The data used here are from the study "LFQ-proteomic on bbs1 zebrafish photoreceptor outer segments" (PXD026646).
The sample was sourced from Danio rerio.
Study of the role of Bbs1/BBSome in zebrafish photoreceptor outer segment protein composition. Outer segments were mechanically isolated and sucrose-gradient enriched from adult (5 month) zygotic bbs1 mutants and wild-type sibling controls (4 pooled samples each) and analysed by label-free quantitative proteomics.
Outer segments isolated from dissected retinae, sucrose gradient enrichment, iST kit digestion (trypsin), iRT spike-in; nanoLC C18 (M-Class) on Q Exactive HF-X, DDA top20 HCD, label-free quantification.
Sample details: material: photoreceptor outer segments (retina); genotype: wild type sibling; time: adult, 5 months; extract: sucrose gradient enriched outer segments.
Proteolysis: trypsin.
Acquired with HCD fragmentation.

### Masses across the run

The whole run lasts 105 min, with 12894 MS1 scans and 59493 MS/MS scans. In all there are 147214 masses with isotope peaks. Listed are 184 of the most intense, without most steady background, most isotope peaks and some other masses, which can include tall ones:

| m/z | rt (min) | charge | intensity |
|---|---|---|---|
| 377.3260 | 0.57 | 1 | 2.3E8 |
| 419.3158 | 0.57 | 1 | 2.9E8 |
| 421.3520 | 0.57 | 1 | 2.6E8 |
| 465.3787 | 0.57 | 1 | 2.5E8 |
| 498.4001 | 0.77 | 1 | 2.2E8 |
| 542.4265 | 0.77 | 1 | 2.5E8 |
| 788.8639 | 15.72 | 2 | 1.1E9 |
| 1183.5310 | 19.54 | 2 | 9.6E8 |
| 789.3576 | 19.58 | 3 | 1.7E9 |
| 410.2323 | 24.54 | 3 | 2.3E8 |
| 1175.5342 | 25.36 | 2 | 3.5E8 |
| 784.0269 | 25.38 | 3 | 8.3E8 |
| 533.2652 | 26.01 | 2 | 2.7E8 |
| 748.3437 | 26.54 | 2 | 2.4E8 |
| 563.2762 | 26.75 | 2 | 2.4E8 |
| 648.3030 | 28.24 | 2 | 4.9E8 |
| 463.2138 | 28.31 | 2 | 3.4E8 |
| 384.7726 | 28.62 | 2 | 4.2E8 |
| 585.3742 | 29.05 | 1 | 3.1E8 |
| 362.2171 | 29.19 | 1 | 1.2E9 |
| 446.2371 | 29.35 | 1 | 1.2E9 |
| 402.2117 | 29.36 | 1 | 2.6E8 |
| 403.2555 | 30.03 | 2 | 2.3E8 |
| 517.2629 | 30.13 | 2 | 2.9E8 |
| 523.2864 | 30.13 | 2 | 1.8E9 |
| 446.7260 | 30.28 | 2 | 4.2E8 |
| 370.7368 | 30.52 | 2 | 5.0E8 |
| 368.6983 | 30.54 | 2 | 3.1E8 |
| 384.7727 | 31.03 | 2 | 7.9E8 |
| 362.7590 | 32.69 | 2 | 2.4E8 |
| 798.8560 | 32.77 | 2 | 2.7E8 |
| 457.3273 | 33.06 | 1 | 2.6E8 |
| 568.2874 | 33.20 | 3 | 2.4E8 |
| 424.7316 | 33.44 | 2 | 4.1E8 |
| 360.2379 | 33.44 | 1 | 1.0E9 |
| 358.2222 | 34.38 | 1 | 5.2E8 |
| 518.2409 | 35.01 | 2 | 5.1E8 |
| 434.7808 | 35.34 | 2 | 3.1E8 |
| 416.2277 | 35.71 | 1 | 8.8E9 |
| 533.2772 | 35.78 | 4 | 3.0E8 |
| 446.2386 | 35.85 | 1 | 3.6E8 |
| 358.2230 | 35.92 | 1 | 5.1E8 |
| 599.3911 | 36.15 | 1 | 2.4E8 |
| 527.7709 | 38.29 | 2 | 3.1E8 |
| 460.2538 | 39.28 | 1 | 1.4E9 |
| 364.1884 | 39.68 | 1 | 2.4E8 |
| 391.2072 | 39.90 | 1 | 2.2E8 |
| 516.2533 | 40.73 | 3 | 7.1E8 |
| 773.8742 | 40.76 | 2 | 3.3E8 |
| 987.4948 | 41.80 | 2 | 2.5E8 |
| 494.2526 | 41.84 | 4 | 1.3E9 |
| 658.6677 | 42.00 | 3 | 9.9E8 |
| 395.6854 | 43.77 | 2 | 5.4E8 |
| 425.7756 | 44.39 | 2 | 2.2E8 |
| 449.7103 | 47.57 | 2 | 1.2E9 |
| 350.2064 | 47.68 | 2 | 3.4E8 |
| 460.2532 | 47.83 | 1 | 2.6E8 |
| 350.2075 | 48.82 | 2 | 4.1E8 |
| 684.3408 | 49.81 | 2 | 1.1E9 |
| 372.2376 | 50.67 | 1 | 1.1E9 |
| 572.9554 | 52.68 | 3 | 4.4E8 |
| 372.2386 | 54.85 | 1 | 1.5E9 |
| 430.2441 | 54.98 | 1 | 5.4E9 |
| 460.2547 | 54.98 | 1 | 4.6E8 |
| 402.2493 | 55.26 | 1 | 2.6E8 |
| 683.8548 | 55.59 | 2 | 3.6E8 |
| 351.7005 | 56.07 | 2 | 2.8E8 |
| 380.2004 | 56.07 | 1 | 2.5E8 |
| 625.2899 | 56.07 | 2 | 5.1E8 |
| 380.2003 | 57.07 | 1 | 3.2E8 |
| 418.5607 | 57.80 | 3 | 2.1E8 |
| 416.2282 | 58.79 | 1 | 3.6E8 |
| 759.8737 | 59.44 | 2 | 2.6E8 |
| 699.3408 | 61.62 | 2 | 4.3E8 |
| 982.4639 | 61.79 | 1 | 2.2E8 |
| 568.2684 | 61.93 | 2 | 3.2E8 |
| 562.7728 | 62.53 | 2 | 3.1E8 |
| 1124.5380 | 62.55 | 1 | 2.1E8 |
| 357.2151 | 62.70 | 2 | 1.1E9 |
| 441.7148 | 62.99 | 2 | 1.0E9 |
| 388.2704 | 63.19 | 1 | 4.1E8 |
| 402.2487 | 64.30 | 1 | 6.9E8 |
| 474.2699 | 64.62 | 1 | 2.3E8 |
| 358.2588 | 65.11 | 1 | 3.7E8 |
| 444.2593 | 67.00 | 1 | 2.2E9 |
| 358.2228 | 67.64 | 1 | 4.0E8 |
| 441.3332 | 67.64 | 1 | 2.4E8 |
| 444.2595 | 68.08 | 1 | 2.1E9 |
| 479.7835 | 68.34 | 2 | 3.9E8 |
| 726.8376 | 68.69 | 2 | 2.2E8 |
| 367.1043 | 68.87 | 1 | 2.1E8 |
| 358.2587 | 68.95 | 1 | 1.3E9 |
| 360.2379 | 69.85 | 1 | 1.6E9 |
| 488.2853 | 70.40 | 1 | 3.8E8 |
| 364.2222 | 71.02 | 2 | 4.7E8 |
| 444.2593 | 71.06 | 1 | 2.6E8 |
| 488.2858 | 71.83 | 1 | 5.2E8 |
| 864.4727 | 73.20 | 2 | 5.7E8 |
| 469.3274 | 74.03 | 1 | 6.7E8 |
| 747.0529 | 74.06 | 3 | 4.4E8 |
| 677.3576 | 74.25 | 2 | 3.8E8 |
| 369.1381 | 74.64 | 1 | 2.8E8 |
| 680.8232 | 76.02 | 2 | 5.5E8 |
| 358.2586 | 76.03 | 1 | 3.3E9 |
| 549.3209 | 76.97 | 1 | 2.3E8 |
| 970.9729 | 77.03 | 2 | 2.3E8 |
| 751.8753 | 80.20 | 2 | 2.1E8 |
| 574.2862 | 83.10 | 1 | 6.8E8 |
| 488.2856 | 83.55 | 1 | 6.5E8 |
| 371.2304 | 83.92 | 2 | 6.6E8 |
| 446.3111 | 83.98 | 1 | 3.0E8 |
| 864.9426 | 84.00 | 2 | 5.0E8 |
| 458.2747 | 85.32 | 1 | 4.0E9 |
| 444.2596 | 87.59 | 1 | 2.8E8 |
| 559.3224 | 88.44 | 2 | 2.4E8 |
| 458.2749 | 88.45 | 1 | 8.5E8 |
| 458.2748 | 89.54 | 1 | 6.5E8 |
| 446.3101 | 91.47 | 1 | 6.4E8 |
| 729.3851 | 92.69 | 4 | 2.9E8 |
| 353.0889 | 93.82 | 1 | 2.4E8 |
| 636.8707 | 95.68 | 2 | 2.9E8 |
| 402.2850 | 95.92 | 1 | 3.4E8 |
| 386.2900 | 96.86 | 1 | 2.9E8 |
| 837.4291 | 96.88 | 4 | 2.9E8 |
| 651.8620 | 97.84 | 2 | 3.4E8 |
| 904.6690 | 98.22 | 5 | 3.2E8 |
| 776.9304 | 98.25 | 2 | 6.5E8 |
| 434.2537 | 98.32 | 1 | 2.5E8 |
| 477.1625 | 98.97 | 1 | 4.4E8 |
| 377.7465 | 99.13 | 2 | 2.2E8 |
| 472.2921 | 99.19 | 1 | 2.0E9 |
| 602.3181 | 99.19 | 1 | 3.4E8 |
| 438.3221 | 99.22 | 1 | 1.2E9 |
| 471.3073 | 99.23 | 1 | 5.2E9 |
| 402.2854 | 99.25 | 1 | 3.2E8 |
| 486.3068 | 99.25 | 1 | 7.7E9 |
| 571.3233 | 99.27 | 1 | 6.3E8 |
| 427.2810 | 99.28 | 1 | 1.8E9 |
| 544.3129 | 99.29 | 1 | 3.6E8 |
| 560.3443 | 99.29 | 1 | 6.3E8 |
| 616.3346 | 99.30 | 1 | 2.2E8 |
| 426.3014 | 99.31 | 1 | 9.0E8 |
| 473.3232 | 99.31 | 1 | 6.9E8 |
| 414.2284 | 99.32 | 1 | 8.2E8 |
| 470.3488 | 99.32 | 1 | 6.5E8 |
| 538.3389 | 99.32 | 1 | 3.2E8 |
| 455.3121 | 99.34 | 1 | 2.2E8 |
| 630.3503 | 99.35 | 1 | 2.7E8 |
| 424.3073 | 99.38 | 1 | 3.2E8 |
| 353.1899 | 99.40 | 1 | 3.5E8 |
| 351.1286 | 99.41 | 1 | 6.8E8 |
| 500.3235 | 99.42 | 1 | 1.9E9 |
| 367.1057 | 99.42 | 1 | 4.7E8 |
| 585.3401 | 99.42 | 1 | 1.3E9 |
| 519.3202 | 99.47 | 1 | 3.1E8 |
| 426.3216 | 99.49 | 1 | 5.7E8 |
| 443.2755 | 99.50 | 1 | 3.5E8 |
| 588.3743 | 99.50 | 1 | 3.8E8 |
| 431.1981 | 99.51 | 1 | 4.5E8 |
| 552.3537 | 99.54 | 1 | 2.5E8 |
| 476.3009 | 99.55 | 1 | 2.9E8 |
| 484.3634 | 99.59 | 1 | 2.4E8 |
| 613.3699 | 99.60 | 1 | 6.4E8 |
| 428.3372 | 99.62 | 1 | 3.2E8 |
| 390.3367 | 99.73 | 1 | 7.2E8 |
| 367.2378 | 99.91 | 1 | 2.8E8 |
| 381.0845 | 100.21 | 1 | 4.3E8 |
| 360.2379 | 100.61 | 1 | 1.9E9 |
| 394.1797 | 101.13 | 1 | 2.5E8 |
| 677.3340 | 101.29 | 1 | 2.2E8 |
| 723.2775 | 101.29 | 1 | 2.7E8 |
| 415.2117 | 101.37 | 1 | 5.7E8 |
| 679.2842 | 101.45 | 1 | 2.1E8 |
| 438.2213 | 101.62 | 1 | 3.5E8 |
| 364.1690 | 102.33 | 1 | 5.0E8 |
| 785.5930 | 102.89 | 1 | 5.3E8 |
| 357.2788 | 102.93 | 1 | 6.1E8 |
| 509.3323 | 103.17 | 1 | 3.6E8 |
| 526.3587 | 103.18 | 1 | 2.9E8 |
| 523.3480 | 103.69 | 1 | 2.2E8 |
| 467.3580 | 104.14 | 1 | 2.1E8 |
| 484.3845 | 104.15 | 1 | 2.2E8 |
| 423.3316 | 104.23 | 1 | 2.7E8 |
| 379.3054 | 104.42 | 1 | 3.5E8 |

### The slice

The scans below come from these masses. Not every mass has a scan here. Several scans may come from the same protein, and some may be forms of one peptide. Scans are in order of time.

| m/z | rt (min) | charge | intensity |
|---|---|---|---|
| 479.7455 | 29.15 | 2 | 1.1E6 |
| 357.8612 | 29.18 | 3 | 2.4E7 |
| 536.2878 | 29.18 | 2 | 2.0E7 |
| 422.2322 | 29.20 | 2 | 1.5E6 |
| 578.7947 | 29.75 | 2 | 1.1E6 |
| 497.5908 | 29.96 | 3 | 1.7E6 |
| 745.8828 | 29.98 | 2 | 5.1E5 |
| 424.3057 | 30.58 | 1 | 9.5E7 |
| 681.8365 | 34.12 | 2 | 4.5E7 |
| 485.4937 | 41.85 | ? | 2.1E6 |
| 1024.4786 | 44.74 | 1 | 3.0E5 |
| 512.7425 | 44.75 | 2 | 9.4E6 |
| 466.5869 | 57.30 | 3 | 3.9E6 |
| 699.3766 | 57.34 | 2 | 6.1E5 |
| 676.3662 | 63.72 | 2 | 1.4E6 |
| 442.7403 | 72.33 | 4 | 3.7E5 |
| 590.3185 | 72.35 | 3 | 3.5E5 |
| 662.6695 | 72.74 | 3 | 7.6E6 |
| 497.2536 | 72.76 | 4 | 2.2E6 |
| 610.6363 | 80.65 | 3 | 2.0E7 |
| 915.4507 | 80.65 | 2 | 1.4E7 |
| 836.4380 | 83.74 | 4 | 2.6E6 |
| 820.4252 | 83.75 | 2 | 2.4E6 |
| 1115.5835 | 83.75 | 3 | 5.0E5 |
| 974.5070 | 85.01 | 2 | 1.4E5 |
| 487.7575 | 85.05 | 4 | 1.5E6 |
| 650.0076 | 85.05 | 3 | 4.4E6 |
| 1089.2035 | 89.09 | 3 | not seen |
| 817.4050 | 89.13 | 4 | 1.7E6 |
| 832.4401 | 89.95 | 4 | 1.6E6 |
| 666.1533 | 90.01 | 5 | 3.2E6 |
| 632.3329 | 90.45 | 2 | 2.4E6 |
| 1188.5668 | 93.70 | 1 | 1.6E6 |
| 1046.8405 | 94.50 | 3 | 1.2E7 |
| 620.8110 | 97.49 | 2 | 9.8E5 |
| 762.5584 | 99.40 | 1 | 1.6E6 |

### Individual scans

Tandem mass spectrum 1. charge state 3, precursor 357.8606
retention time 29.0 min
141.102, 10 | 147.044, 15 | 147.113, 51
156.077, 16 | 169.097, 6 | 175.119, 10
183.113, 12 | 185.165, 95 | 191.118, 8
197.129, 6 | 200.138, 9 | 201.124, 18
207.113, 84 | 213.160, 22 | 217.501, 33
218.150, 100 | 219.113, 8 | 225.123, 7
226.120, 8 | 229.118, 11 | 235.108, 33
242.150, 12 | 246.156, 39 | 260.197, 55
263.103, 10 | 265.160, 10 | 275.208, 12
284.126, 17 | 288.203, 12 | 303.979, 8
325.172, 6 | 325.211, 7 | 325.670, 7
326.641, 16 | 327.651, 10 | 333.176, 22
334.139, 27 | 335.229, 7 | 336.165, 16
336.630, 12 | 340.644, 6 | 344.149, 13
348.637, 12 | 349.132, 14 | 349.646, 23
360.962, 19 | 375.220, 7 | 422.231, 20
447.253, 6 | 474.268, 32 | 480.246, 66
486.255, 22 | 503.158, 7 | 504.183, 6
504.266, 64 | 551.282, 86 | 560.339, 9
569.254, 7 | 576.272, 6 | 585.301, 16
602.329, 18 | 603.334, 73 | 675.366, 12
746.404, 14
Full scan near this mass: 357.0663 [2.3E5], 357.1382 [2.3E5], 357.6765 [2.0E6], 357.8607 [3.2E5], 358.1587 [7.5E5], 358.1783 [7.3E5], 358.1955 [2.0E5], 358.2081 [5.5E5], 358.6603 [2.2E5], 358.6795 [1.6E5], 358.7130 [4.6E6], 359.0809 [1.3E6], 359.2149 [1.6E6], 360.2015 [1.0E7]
Leading candidate: IDPADLGDKK (very likely)
Protein: Arrestin 3a, retinal (X-arrestin) isoform X1 (arr3a, A0AC58GJK7)
Peak identities: 147.113 y1, 201.124 a2, 229.118 b2, 275.208 y2, 422.231 y8^2, 447.253 y4, 560.339 y5, 675.366 y6, 746.404 y7

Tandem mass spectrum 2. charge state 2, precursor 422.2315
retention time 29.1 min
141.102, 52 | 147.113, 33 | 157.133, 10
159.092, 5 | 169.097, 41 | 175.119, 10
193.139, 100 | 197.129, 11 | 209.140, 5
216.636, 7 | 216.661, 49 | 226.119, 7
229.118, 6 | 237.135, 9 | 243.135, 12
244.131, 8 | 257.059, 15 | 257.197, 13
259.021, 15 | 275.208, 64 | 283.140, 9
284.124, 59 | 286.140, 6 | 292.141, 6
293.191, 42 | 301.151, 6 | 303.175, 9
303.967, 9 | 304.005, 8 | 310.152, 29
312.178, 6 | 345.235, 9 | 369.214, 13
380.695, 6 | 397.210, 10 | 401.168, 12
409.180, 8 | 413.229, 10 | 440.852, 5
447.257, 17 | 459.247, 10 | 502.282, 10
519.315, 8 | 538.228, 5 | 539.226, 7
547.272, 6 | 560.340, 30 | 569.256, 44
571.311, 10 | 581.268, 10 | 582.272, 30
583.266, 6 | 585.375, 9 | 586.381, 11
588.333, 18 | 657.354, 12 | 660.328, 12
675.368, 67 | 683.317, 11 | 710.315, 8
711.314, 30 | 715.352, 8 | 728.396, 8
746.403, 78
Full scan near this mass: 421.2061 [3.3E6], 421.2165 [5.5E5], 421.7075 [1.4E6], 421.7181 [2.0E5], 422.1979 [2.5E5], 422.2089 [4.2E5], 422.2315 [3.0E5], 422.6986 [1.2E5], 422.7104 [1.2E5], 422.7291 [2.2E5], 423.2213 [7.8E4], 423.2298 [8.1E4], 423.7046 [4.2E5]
Against scan 1, the neutral mass is about 228.11 Da lighter. The two peak together, so the shorter may have broken off the longer in the ion source. Shared peaks include that scan's y1, y2, y4, y5, y6 and y7.
Leading candidate: PADLGDKK (near certain)
Protein: Arrestin 3a, retinal (X-arrestin) isoform X1 (arr3a, A0AC58GJK7)
Peak identities: 141.102 a2, 147.113 y1, 169.097 b2, 229.118 DL internal, 244.131 DK internal, 257.197 y2-H2O, 275.208 y2, 284.124 b3, 286.140 DLG internal, 301.151 GDK internal, 369.214 a4, 397.210 b4, 401.168 DLGD internal, 413.229 p-H2O^2, 447.257 y4, 560.340 y5, 569.256 b6, 657.354 y6-H2O, 675.368 y6, 728.396 y7-H2O, 746.403 y7

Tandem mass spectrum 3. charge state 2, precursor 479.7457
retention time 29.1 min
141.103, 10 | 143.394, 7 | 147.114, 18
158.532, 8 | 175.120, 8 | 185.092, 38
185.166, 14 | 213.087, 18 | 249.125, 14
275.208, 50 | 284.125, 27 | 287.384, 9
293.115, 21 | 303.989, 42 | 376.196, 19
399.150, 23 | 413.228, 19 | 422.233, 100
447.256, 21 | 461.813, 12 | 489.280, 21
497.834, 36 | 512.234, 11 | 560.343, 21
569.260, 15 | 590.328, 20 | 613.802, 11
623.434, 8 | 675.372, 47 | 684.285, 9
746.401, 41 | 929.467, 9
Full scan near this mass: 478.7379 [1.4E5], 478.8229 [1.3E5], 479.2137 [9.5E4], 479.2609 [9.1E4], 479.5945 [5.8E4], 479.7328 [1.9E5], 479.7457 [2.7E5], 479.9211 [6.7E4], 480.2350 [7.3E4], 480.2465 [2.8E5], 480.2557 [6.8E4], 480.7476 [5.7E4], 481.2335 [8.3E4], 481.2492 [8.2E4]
Relative to scan 1, this peptide measures about 113.08 Da lighter. The two peak together, so the shorter may have broken off the longer in the ion source. Shared peaks include that scan's y1, y2, y4, y5, y6, y7 and y8^2.
Leading candidate: DPADLGDKK (near certain)
Protein: Arrestin 3a, retinal (X-arrestin) isoform X1 (arr3a, A0AC58GJK7)
Peak identities: 147.114 y1, 185.092 a2, 213.087 b2, 275.208 y2, 284.125 b3, 399.150 b4, 413.228 y8-H2O^2, 422.233 y8^2, 447.256 y4, 512.234 b5, 560.343 y5, 569.260 b6, 675.372 y6, 684.285 b7, 746.401 y7

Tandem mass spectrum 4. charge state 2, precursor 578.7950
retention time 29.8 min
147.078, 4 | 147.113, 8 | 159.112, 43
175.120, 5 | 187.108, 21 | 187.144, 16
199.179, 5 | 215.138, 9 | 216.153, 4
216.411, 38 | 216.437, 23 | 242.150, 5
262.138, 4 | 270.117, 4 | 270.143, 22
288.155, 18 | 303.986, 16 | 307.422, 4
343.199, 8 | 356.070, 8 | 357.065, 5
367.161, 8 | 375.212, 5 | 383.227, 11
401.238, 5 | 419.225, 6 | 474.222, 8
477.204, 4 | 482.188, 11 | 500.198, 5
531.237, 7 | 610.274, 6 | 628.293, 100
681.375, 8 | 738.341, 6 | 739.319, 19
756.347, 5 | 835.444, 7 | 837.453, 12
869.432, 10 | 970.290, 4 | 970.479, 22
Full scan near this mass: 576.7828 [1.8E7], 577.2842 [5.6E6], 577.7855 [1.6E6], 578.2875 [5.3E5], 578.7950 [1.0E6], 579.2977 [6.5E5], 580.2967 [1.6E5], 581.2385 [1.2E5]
Leading candidate: SVTLQPGPDDK (near certain)
Protein: Arrestin 3a, retinal (X-arrestin) isoform X1 (arr3a, A0AC58GJK7)
Peak identities: 147.113 y1, 159.112 a2, 187.108 b2, 187.144 TL-CO internal, 215.138 TL internal, 242.150 LQ internal, 262.138 y2, 270.143 b3-H2O, 288.155 b3, 343.199 TLQ internal, 367.161 PGPD internal, 383.227 b4-H2O, 401.238 b4, 474.222 y4, 482.188 PGPDD internal, 531.237 y5, 610.274 y6-H2O, 628.293 y6, 738.341 y7-H2O, 739.319 y7-NH3, 756.347 y7, 869.432 y8, 970.479 y9

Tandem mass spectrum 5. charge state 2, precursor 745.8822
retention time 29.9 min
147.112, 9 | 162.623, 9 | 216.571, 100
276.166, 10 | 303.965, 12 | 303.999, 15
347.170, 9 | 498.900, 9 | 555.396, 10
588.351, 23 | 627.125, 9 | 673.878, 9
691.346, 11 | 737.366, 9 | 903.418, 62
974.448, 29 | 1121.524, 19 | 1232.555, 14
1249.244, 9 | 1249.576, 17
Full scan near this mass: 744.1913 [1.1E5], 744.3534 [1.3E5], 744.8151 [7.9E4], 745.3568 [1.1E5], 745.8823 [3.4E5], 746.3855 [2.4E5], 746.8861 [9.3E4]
Leading candidate: KIQFAPDNTGSGQK (very likely)
Protein: Arrestin 3a, retinal (X-arrestin) isoform X1 (arr3a, A0AC58GJK7)
Peak identities: 147.112 y1, 347.170 QFA internal, 588.351 b5, 691.346 y7, 737.366 p-NH3^2, 903.418 y9, 974.448 y10, 1121.524 y11, 1232.555 y12-NH3, 1249.576 y12

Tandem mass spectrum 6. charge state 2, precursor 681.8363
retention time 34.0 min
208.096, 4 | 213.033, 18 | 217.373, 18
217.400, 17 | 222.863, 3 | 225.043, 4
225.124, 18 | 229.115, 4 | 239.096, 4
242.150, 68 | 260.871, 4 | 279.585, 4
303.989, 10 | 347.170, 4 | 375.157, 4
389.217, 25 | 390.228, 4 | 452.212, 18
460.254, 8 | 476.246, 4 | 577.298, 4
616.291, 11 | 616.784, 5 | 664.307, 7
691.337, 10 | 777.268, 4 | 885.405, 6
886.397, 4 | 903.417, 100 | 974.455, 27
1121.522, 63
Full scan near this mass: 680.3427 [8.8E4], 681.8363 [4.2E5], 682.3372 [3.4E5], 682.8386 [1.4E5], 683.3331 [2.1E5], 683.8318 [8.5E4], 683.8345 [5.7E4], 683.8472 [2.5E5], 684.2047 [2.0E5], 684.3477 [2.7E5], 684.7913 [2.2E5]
Relative to scan 5, this peptide measures about 128.09 Da lighter. Recurring here: that scan's y7, y9, y10 and y11. Shifted by that mass: that scan's b5 to 460.254 (b4 here).
Leading candidate: IQFAPDNTGSGQK (near certain)
Protein: Arrestin 3a, retinal (X-arrestin) isoform X1 (arr3a, A0AC58GJK7)
Peak identities: 225.124 b2-NH3, 242.150 b2, 347.170 QFA internal, 389.217 b3, 452.212 y9^2, 460.254 b4, 476.246 y5, 577.298 y6, 616.291 y12-H2O^2, 616.784 y12-NH3^2, 691.337 y7, 885.405 y9-H2O, 886.397 y9-NH3, 903.417 y9, 974.455 y10, 1121.522 y11

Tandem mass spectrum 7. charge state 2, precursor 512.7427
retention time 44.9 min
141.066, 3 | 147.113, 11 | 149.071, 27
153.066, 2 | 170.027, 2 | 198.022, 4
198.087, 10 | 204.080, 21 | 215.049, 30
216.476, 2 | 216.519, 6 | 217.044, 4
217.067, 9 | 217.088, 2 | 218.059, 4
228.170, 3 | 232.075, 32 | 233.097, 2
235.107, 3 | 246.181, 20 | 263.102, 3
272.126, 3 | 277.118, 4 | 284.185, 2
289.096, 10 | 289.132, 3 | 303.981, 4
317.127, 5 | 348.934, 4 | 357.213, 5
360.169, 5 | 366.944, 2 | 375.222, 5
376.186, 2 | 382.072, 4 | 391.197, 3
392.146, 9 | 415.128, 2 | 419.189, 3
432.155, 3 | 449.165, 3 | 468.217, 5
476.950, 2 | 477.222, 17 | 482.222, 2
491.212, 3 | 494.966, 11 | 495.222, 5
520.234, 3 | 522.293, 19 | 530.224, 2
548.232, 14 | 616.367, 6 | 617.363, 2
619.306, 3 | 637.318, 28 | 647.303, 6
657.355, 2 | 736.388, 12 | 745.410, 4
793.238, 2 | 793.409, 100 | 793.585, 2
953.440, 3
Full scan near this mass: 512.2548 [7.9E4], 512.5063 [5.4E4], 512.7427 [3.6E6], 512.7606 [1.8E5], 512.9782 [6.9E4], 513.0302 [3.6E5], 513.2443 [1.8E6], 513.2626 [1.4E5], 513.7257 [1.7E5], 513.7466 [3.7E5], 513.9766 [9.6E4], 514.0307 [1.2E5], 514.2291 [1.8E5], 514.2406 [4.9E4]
Leading candidate: AC[+57.0215]GVDFEVK (near certain)
Protein: Arrestin 3a, retinal (X-arrestin) isoform X1 (arr3a, A0AC58GJK7)
Peak identities: 147.113 y1, 204.080 a2, 218.059 C[+57.0215]G internal, 228.170 y2-H2O, 232.075 b2, 235.107 DF-CO internal, 246.181 y2, 263.102 DF internal, 272.126 GVD internal, 277.118 FE internal, 289.096 b3, 317.127 C[+57.0215]GV internal, 357.213 y3-H2O, 375.222 y3, 376.186 FEV internal, 392.146 DFE internal, 419.189 GVDF internal, 432.155 C[+57.0215]GVD internal, 468.217 y8-H2O^2, 477.222 y8^2, 491.212 VDFE internal, 522.293 y4, 619.306 y5-H2O, 637.318 y5, 736.388 y6, 793.409 y7, 953.440 y8

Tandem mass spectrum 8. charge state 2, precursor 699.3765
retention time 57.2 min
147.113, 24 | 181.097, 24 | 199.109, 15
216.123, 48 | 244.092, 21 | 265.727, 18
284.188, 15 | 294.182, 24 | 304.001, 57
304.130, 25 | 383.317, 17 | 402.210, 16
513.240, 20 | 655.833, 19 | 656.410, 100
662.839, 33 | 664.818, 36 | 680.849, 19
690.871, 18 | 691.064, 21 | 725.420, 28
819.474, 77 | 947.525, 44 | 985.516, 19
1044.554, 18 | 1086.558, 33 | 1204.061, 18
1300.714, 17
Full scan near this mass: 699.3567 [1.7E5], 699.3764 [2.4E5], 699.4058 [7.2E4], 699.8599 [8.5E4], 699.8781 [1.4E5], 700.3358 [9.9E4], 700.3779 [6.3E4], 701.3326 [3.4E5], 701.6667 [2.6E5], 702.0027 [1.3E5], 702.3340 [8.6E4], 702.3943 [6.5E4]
Leading candidate: PTLTEMHNTLLK (near certain)
Protein: Arrestin 3a, retinal (X-arrestin) isoform X1 (arr3a, A0AC58GJK7)
Peak identities: 147.113 y1, 181.097 b2-H2O, 199.109 b2, 294.182 b3-H2O, 513.240 b9^2, 690.871 p-NH3^2, 725.420 y6, 985.516 y8, 1086.558 y9, 1300.714 y11

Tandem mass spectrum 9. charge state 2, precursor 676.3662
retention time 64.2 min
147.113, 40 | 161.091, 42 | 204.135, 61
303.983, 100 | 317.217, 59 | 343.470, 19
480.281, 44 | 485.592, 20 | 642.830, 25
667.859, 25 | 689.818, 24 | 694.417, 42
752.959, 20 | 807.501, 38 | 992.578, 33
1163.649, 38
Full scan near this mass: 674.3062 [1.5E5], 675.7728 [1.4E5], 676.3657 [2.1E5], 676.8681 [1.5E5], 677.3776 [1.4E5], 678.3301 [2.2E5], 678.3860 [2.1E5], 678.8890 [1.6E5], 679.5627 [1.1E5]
Leading candidate: TSGNGQLTLYLGK (near certain)
Protein: Arrestin 3a, retinal (X-arrestin) isoform X1 (arr3a, A0AC58GJK7)
Peak identities: 147.113 y1, 161.091 a2, 204.135 y2, 317.217 y3, 480.281 y4, 667.859 p-NH3^2, 694.417 y6, 807.501 y7, 992.578 y9, 1163.649 y11

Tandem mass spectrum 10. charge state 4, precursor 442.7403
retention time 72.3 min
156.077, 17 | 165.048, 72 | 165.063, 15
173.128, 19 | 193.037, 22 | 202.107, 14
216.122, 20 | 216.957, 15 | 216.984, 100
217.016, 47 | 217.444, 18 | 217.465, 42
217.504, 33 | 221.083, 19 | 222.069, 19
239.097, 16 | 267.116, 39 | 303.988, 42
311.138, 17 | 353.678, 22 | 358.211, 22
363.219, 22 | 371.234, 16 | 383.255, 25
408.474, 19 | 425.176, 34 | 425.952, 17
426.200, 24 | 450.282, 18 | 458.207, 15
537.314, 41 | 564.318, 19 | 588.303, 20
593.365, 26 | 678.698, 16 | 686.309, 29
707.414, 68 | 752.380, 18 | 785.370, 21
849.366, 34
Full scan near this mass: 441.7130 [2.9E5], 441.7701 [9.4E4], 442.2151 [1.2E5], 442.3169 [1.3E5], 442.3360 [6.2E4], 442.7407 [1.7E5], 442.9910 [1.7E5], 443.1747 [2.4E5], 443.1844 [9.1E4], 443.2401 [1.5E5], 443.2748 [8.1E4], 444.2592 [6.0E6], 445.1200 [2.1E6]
Leading candidate: YGREDLDVIGLSFRK (toss-up); alternatively YGREDLDVLGLSFRK (long shot)
Protein: Arrestin 3a, retinal (X-arrestin) isoform X1 (arr3a, A0AC58GJK7)
Peak identities, assuming the first: 311.138 b5^2, 450.282 y3, 537.314 y4, 707.414 y6, 849.366 b7

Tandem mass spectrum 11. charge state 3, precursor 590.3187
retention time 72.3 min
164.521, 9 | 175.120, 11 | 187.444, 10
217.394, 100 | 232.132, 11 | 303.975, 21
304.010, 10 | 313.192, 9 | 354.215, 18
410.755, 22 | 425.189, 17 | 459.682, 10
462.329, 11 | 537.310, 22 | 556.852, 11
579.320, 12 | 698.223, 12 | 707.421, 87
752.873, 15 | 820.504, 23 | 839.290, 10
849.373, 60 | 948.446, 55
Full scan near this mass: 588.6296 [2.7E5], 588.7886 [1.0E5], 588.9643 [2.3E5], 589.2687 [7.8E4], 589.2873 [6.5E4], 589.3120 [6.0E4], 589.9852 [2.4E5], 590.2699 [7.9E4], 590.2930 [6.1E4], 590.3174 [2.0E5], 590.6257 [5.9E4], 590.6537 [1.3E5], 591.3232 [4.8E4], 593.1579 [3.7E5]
Leading candidate: YGREDLDVIGLSFRK picked at isotope +1 (likely); alternatively YGREDLDVLGLSFRK picked at isotope +1 (long shot)
Protein: Arrestin 3a, retinal (X-arrestin) isoform X1 (arr3a, A0AC58GJK7)
Peak identities, assuming the first: 354.215 y6^2, 410.755 y7^2, 425.189 b7^2, 537.310 y4, 707.421 y6, 820.504 y7, 849.373 b7, 948.446 b8

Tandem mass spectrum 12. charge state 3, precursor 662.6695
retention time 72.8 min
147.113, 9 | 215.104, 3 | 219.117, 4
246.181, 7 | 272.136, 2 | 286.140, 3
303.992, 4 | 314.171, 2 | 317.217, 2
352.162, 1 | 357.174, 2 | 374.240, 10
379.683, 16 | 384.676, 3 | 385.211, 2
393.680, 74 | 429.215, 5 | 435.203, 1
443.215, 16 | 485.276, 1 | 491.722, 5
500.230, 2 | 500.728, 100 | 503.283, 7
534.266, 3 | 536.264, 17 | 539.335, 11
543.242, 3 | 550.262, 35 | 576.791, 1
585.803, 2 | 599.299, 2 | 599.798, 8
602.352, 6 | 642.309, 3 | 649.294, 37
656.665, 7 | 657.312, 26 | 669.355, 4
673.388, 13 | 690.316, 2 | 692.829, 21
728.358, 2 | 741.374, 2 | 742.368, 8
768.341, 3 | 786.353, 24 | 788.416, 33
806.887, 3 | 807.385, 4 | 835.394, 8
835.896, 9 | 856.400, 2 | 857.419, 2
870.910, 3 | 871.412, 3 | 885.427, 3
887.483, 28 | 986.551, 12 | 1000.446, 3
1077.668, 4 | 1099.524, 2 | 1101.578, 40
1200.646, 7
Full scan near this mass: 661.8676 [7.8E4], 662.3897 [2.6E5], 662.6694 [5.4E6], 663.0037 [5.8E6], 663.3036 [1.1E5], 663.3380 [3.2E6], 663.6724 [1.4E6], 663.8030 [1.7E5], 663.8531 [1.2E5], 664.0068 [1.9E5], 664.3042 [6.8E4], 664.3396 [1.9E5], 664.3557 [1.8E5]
Leading candidate: RDYVDHVDVVDAVEGAVK (near certain)
Protein: Arrestin 3a, retinal (X-arrestin) isoform X1 (arr3a, A0AC58GJK7)
Peak identities: 147.113 y1, 215.104 VD internal, 246.181 y2, 272.136 b2, 286.140 VDA internal, 314.171 VDV internal, 317.217 y3, 352.162 VDH internal, 374.240 y4, 384.676 b6-H2O^2, 385.211 VVDA internal, 393.680 b6^2, 435.203 b3, 443.215 b7^2, 485.276 y5-H2O, 491.722 b8-H2O^2, 500.728 b8^2, 503.283 y5, 534.266 b4, 550.262 b9^2, 599.798 b10^2, 602.352 y6, 649.294 b5, 656.665 p-H2O^3, 657.312 b11^2, 669.355 y13^2, 673.388 y7, 692.829 b12^2, 742.368 b13^2, 768.341 b6-H2O, 786.353 b6, 788.416 y8, 806.887 b14^2, 807.385 b14^2+i, 835.394 b15^2, 835.896 b15^2+i, 870.910 b16^2, 871.412 b16^2+i, 885.427 b7, 887.483 y9, 986.551 y10, 1000.446 b8, 1099.524 b9, 1101.578 y11, 1200.646 y12

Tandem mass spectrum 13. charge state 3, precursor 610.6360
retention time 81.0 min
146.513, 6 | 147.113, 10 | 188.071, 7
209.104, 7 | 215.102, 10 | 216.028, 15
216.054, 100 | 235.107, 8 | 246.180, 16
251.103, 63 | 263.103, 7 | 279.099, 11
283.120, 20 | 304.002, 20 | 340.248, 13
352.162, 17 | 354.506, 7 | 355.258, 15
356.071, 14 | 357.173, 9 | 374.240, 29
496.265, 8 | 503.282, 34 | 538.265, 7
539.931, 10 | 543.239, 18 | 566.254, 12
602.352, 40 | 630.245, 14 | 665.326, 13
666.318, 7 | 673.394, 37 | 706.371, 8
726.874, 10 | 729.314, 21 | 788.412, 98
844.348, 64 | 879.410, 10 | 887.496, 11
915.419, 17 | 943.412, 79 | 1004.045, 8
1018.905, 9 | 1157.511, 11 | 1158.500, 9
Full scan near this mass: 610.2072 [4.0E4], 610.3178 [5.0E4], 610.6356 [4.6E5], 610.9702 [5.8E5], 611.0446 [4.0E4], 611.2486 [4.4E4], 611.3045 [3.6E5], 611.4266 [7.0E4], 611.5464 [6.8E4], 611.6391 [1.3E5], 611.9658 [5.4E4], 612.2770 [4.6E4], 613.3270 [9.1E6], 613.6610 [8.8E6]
Relative to scan 12, the neutral mass is about 156.10 Da lighter. Shared peaks include scan 12's y1, y2, y4, y5, y6, y7, y8 and y9. Shifted by that mass: that scan's b3 to 279.099 (b2 here), b6 to 630.245 (b5 here), b7 to 729.314 (b6 here), b8 to 844.348 (b7 here), b9 to 943.412 (b8 here).
Leading candidate: DYVDHVDVVDAVEGAVK (near certain)
Protein: Arrestin 3a, retinal (X-arrestin) isoform X1 (arr3a, A0AC58GJK7)
Peak identities: 147.113 y1, 215.102 VD internal, 246.180 y2, 251.103 a2, 279.099 b2, 352.162 VDH internal, 374.240 y4, 503.282 y5, 602.352 y6, 630.245 b5, 673.394 y7, 726.874 y14^2, 729.314 b6, 788.412 y8, 844.348 b7, 887.496 y9, 915.419 a8, 943.412 b8, 1157.511 b10

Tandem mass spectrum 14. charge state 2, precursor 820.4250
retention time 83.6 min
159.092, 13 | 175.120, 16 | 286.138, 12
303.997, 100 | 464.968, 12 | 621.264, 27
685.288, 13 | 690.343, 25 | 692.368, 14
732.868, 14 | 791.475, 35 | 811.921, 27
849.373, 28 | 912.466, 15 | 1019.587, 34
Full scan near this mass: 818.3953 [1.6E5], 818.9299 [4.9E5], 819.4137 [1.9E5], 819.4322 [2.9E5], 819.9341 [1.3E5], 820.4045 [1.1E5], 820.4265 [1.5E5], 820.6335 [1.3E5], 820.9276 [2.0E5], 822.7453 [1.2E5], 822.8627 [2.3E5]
Leading candidate: YGREDLDVIGLSFR (toss-up); alternatively YGREDLDVLGLSFR (long shot)
Protein: Arrestin 3a, retinal (X-arrestin) isoform X1 (arr3a, A0AC58GJK7), if the peptide is right
Peak identities, assuming the first: 175.120 y1, 621.264 b5, 791.475 y7, 811.921 p-NH3^2, 849.373 b7, 1019.587 y9

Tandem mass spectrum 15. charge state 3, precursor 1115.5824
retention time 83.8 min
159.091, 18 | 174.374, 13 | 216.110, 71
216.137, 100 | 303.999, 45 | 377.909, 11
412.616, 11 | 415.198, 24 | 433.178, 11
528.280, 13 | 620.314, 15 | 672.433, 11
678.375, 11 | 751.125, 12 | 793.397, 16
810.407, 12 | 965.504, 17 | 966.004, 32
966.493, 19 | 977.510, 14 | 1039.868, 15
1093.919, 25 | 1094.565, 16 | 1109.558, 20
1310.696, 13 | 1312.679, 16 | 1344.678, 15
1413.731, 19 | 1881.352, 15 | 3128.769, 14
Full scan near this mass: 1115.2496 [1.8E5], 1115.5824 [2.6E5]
Leading candidate: DIWIQHIQLYPEAGHKPTLTEM[+15.9949]HNTLLK picked at isotope +2 (toss-up)
Protein: Arrestin 3a, retinal (X-arrestin) isoform X1 (arr3a, A0AC58GJK7), if the peptide is right
Peak identities: 159.091 imm. W, 415.198 b3, 528.280 b4, 793.397 b6, 965.504 b16^2, 966.004 b16^2+i, 1310.696 b10, 1413.731 y12

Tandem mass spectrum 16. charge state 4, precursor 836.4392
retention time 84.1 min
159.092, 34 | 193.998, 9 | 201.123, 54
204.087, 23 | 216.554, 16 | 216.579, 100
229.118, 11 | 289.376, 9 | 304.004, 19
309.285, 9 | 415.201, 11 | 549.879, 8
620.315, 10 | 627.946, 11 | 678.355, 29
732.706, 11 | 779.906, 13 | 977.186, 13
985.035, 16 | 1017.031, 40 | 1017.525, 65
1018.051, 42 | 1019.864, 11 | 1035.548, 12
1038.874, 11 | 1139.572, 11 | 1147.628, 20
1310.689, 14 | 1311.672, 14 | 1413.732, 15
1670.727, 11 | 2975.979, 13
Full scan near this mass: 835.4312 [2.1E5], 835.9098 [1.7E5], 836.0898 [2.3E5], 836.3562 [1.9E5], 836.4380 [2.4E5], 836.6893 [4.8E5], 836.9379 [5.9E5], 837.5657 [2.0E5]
Leading candidate: DIWIQHIQLYPEAGHKPTLTEM[+15.9949]HNTLLK (toss-up)
Protein: Arrestin 3a, retinal (X-arrestin) isoform X1 (arr3a, A0AC58GJK7), if the peptide is right
Peak identities: 159.092 imm. W, 201.123 a2, 229.118 b2, 415.201 b3, 620.315 PEAGHK internal, 678.355 y18^3, 732.706 y19^3, 985.035 y18-CH4SO^2, 1017.031 y18^2, 1017.525 b8-NH3, 1038.874 y26^3, 1147.628 b9, 1310.689 b10, 1413.732 y12

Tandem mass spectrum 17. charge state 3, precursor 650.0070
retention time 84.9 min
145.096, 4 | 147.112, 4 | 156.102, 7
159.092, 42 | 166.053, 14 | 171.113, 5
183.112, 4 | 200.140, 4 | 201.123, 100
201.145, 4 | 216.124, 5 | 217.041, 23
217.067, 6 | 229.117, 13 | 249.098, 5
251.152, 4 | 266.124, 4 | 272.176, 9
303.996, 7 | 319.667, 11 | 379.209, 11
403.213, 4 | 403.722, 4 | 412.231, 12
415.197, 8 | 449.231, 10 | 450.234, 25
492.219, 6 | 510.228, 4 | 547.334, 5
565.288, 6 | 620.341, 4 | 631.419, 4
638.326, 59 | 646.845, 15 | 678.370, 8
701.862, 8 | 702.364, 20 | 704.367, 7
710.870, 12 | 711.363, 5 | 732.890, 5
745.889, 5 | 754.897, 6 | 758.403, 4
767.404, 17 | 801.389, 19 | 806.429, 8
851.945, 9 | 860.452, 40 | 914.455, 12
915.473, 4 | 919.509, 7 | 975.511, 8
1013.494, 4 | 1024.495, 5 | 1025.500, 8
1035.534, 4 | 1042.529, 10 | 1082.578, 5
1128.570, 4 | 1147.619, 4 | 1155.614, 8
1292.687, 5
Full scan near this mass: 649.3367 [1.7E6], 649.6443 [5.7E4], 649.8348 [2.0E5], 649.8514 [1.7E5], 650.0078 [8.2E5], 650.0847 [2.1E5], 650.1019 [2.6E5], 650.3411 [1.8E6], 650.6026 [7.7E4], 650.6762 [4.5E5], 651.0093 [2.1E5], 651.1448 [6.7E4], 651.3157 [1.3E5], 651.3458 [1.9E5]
Leading candidate: DIWIQHIQLYPEAGHK (near certain)
Protein: Arrestin 3a, retinal (X-arrestin) isoform X1 (arr3a, A0AC58GJK7)
Peak identities: 147.112 y1, 159.092 imm. W, 201.123 a2, 229.117 b2, 251.152 HI internal, 266.124 QH internal, 319.667 y6^2, 379.209 IQH internal, 412.231 y4, 415.197 b3, 449.231 y8-NH3^2, 492.219 PEAGH internal, 565.288 WIQH internal, 638.326 y6, 646.845 y11^2, 701.862 y12-H2O^2, 702.364 y12-NH3^2, 704.367 b11^2, 710.870 y12^2, 758.403 y13-H2O^2, 767.404 y13^2, 801.389 y7, 851.945 y14-NH3^2, 860.452 y14^2, 1025.500 y9-NH3, 1042.529 y9, 1147.619 b9, 1155.614 y10, 1292.687 y11

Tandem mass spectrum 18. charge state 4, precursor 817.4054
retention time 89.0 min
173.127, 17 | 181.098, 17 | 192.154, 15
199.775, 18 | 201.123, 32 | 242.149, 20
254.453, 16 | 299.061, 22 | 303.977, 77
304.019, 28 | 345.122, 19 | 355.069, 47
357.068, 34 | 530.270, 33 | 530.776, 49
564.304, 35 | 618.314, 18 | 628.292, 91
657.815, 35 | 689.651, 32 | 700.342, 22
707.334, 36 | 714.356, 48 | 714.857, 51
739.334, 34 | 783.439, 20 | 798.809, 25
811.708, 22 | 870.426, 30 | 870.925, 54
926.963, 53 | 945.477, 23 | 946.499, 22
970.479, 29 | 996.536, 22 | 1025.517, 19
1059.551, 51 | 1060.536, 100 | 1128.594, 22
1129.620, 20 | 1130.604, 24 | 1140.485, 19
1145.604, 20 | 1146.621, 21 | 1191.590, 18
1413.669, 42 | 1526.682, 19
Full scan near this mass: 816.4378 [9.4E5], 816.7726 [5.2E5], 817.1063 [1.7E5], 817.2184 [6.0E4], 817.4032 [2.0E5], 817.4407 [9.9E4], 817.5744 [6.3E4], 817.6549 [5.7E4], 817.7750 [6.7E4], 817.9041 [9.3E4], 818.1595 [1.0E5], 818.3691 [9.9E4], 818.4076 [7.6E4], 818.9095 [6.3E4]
Leading candidate: KAGEQGHPFTFNIPTNLPC[+57.0215]SVTLQPGPDDK picked at isotope +1 (toss-up)
Protein: Arrestin 3a, retinal (X-arrestin) isoform X1 (arr3a, A0AC58GJK7), if the peptide is right
Peak identities: 345.122 PC[+57.0215]S internal, 618.314 b17^3, 628.292 y6, 657.815 b12^2, 707.334 y13^2, 714.356 b13^2, 714.857 b13^2+i, 739.334 y7-NH3, 870.426 b16^2, 870.925 b16^2+i, 926.963 b17^2, 970.479 y9, 1413.669 y13

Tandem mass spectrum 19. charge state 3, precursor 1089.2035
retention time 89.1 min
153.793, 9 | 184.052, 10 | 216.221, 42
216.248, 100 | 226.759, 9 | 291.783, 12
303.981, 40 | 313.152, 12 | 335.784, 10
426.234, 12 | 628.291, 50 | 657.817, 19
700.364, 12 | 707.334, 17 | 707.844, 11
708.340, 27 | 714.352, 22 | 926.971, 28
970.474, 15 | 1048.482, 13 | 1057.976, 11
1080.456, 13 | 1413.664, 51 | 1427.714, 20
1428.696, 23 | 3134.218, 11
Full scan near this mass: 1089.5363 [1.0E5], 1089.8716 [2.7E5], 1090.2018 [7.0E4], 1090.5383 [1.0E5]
Leading candidate: KAGEQGHPFTFNIPTNLPC[+57.0215]SVTLQPGPDDK (toss-up)
Protein: Arrestin 3a, retinal (X-arrestin) isoform X1 (arr3a, A0AC58GJK7), if the peptide is right
Peak identities: 426.234 NIPT internal, 628.291 y6, 657.817 b12^2, 707.334 y13^2, 708.340 b7, 714.352 b13^2, 926.971 b17^2, 970.474 y9, 1413.664 y13, 1427.714 b13

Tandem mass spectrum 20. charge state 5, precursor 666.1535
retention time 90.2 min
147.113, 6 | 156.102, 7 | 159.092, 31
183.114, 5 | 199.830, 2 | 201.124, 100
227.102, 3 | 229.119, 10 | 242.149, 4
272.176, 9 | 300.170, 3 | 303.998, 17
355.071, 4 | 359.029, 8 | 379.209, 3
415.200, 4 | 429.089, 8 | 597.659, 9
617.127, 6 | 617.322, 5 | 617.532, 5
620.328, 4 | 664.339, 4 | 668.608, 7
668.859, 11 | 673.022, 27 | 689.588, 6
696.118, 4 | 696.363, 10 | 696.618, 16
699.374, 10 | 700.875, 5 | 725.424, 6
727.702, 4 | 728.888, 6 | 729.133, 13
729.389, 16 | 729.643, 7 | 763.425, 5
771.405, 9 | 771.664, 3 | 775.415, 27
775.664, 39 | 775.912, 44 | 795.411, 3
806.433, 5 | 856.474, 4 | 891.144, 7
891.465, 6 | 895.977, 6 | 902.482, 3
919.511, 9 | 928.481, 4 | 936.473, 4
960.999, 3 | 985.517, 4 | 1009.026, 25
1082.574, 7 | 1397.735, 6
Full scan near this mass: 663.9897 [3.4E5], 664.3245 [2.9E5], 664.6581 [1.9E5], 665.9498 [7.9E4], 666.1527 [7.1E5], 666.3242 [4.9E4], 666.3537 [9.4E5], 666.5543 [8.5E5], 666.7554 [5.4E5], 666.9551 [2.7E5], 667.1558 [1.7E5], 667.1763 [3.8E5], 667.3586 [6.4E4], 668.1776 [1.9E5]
Compared with scan 17, this peptide measures about 1378.73 Da heavier. Recurring here: scan 17's b2, b3 and y1. Moved by the same mass, divided by the ion's charge: scan 17's y6^2 to 1009.026 (y18^2 here).
Leading candidate: DIWIQHIQLYPEAGHKPTLTEMHNTLLK (very likely)
Protein: Arrestin 3a, retinal (X-arrestin) isoform X1 (arr3a, A0AC58GJK7)
Peak identities: 147.113 y1, 159.092 imm. W, 201.124 a2, 227.102 PE internal, 229.119 b2, 242.149 IQ internal, 272.176 IW-CO internal, 300.170 IW internal, 379.209 IQH internal, 415.200 b3, 597.659 y16^3, 673.022 y18^3, 699.374 y12^2, 725.424 y6, 763.425 y13^2, 795.411 b13-H2O^2, 856.474 y7, 891.144 y23^3, 895.977 y16^2, 985.517 y8, 1009.026 y18^2, 1397.735 y12

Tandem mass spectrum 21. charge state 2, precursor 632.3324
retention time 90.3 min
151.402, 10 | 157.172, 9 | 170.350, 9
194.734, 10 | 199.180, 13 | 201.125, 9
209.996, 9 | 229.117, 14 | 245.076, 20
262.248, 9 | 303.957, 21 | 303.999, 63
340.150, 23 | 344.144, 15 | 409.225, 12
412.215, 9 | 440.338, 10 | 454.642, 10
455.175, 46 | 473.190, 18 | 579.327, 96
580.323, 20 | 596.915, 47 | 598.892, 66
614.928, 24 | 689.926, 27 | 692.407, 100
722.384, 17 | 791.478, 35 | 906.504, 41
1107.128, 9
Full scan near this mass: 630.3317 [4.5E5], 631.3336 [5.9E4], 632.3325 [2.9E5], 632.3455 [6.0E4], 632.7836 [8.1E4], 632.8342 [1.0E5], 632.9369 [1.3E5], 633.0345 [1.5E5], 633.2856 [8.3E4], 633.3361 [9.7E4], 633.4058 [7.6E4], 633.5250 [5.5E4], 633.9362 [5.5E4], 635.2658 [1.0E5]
Leading candidate: EDLDVIGLSFR (likely); alternatively EDLDVLGLSFR (long shot)
Protein: Arrestin 3a, retinal (X-arrestin) isoform X1 (arr3a, A0AC58GJK7)
Peak identities, assuming the first: 201.125 LS internal, 229.117 DL internal, 245.076 b2, 340.150 b3-H2O, 344.144 DLD internal, 409.225 y3, 455.175 b4-H2O, 473.190 b4, 579.327 y5, 692.407 y6, 791.478 y7, 906.504 y8

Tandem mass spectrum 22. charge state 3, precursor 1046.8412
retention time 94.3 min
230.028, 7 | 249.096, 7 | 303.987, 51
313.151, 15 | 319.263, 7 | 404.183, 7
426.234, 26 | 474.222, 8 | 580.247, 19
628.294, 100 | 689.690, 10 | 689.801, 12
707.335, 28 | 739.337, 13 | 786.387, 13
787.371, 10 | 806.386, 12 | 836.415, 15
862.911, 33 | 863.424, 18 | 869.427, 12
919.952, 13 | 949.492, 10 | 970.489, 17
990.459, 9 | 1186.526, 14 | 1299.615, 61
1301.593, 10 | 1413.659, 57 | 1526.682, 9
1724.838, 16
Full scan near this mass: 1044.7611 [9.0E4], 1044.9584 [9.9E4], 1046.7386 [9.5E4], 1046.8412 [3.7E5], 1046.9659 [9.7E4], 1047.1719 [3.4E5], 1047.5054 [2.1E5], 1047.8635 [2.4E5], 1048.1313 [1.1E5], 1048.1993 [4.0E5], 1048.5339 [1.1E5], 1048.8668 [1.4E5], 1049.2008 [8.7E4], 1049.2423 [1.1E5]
Leading candidate: AGEQGHPFTFNIPTNLPC[+57.0215]SVTLQPGPDDK picked at isotope +1 (very likely)
Protein: Arrestin 3a, retinal (X-arrestin) isoform X1 (arr3a, A0AC58GJK7)
Peak identities: 313.151 PTN internal, 404.183 b8-NH3^2, 426.234 NIPT internal, 474.222 y4, 580.247 b6, 628.294 y6, 707.335 y13^2, 739.337 y7-NH3, 806.386 b15^2, 862.911 b16^2, 869.427 y8, 919.952 y17^2, 970.489 y9, 1186.526 b11, 1299.615 b12, 1413.659 y13, 1724.838 b16

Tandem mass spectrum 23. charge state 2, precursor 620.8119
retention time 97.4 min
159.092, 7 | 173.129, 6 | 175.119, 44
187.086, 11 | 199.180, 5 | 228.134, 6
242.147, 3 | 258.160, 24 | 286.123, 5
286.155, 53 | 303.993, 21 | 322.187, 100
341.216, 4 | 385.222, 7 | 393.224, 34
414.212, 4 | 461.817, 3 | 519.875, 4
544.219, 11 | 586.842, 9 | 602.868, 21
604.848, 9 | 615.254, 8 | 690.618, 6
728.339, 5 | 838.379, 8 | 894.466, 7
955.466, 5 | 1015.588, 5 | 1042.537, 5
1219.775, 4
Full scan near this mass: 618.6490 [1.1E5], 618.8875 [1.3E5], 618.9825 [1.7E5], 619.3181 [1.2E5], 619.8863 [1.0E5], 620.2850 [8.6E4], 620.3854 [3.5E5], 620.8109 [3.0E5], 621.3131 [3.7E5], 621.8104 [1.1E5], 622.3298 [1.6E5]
Leading candidate: VWVQLAC[+47.9847]AFR (very likely)
Protein: Arrestin 3a, retinal (X-arrestin) isoform X1 (arr3a, A0AC58GJK7)
Peak identities: 159.092 imm. W, 175.119 y1, 228.134 VQ internal, 258.160 a2, 286.155 b2, 322.187 y2, 341.216 VQL internal, 385.222 b3, 393.224 y3, 414.212 WVQ internal, 544.219 y4, 615.254 y5, 728.339 y6, 955.466 y8

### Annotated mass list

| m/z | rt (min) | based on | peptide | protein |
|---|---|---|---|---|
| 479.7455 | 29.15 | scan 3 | DPADLGDKK | arr3a |
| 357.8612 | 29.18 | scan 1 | IDPADLGDKK | arr3a |
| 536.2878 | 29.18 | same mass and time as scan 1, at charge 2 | IDPADLGDKK | arr3a |
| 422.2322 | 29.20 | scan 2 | PADLGDKK | arr3a |
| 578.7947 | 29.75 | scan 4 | SVTLQPGPDDK | arr3a |
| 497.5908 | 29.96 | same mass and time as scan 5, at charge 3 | KIQFAPDNTGSGQK | arr3a |
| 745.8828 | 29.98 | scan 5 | KIQFAPDNTGSGQK | arr3a |
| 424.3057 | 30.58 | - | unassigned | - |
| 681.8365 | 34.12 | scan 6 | IQFAPDNTGSGQK | arr3a |
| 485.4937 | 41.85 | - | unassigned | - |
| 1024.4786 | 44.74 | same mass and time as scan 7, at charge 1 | AC[+57.0215]GVDFEVK | arr3a |
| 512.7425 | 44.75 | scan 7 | AC[+57.0215]GVDFEVK | arr3a |
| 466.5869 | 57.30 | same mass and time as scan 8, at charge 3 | PTLTEMHNTLLK | arr3a |
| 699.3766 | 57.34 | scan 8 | PTLTEMHNTLLK | arr3a |
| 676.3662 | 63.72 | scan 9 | TSGNGQLTLYLGK | arr3a |
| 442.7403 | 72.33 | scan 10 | YGREDLDVIGLSFRK (I or L uncertain) | arr3a |
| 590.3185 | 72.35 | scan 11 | YGREDLDVIGLSFRK picked at isotope +1 (I or L uncertain) | arr3a |
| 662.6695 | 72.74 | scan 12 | RDYVDHVDVVDAVEGAVK | arr3a |
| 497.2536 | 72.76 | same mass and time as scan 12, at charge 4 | RDYVDHVDVVDAVEGAVK | arr3a |
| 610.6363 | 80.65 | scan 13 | DYVDHVDVVDAVEGAVK | arr3a |
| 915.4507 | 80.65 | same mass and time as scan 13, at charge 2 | DYVDHVDVVDAVEGAVK | arr3a |
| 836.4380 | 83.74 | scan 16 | DIWIQHIQLYPEAGHKPTLTEM[+15.9949]HNTLLK (uncertain) | arr3a, if the peptide is right |
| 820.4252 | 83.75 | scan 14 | YGREDLDVIGLSFR (only a guess) | arr3a, if the peptide is right |
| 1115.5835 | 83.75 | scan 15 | DIWIQHIQLYPEAGHKPTLTEM[+15.9949]HNTLLK picked at isotope +2 (uncertain) | arr3a, if the peptide is right |
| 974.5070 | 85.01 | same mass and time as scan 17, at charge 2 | DIWIQHIQLYPEAGHK | arr3a |
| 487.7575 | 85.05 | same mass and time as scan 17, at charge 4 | DIWIQHIQLYPEAGHK | arr3a |
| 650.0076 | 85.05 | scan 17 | DIWIQHIQLYPEAGHK | arr3a |
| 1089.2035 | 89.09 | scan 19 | KAGEQGHPFTFNIPTNLPC[+57.0215]SVTLQPGPDDK (uncertain) | arr3a, if the peptide is right |
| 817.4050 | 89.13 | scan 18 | KAGEQGHPFTFNIPTNLPC[+57.0215]SVTLQPGPDDK picked at isotope +1 (uncertain) | arr3a, if the peptide is right |
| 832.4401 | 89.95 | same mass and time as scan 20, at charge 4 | DIWIQHIQLYPEAGHKPTLTEMHNTLLK | arr3a |
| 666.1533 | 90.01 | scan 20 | DIWIQHIQLYPEAGHKPTLTEMHNTLLK | arr3a |
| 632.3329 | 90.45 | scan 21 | EDLDVIGLSFR (I or L uncertain) | arr3a |
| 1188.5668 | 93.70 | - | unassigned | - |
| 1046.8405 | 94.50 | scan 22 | AGEQGHPFTFNIPTNLPC[+57.0215]SVTLQPGPDDK picked at isotope +1 | arr3a |
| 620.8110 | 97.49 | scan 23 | VWVQLAC[+47.9847]AFR | arr3a |
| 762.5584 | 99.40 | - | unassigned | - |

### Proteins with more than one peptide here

- Scans 1, 2, 3, 4, 5, 6, 7, 8, 9, 10, 11, 12, 13, 17, 20, 21, 22 and 23: 17 peptides of Arrestin 3a, retinal (X-arrestin) isoform X1 (arr3a, A0AC58GJK7). These scans cover residues 78-171, 173-201, 204-212 and 238-251 of its 426 residues. Scans 14, 15, 16, 18 and 19 may belong here too.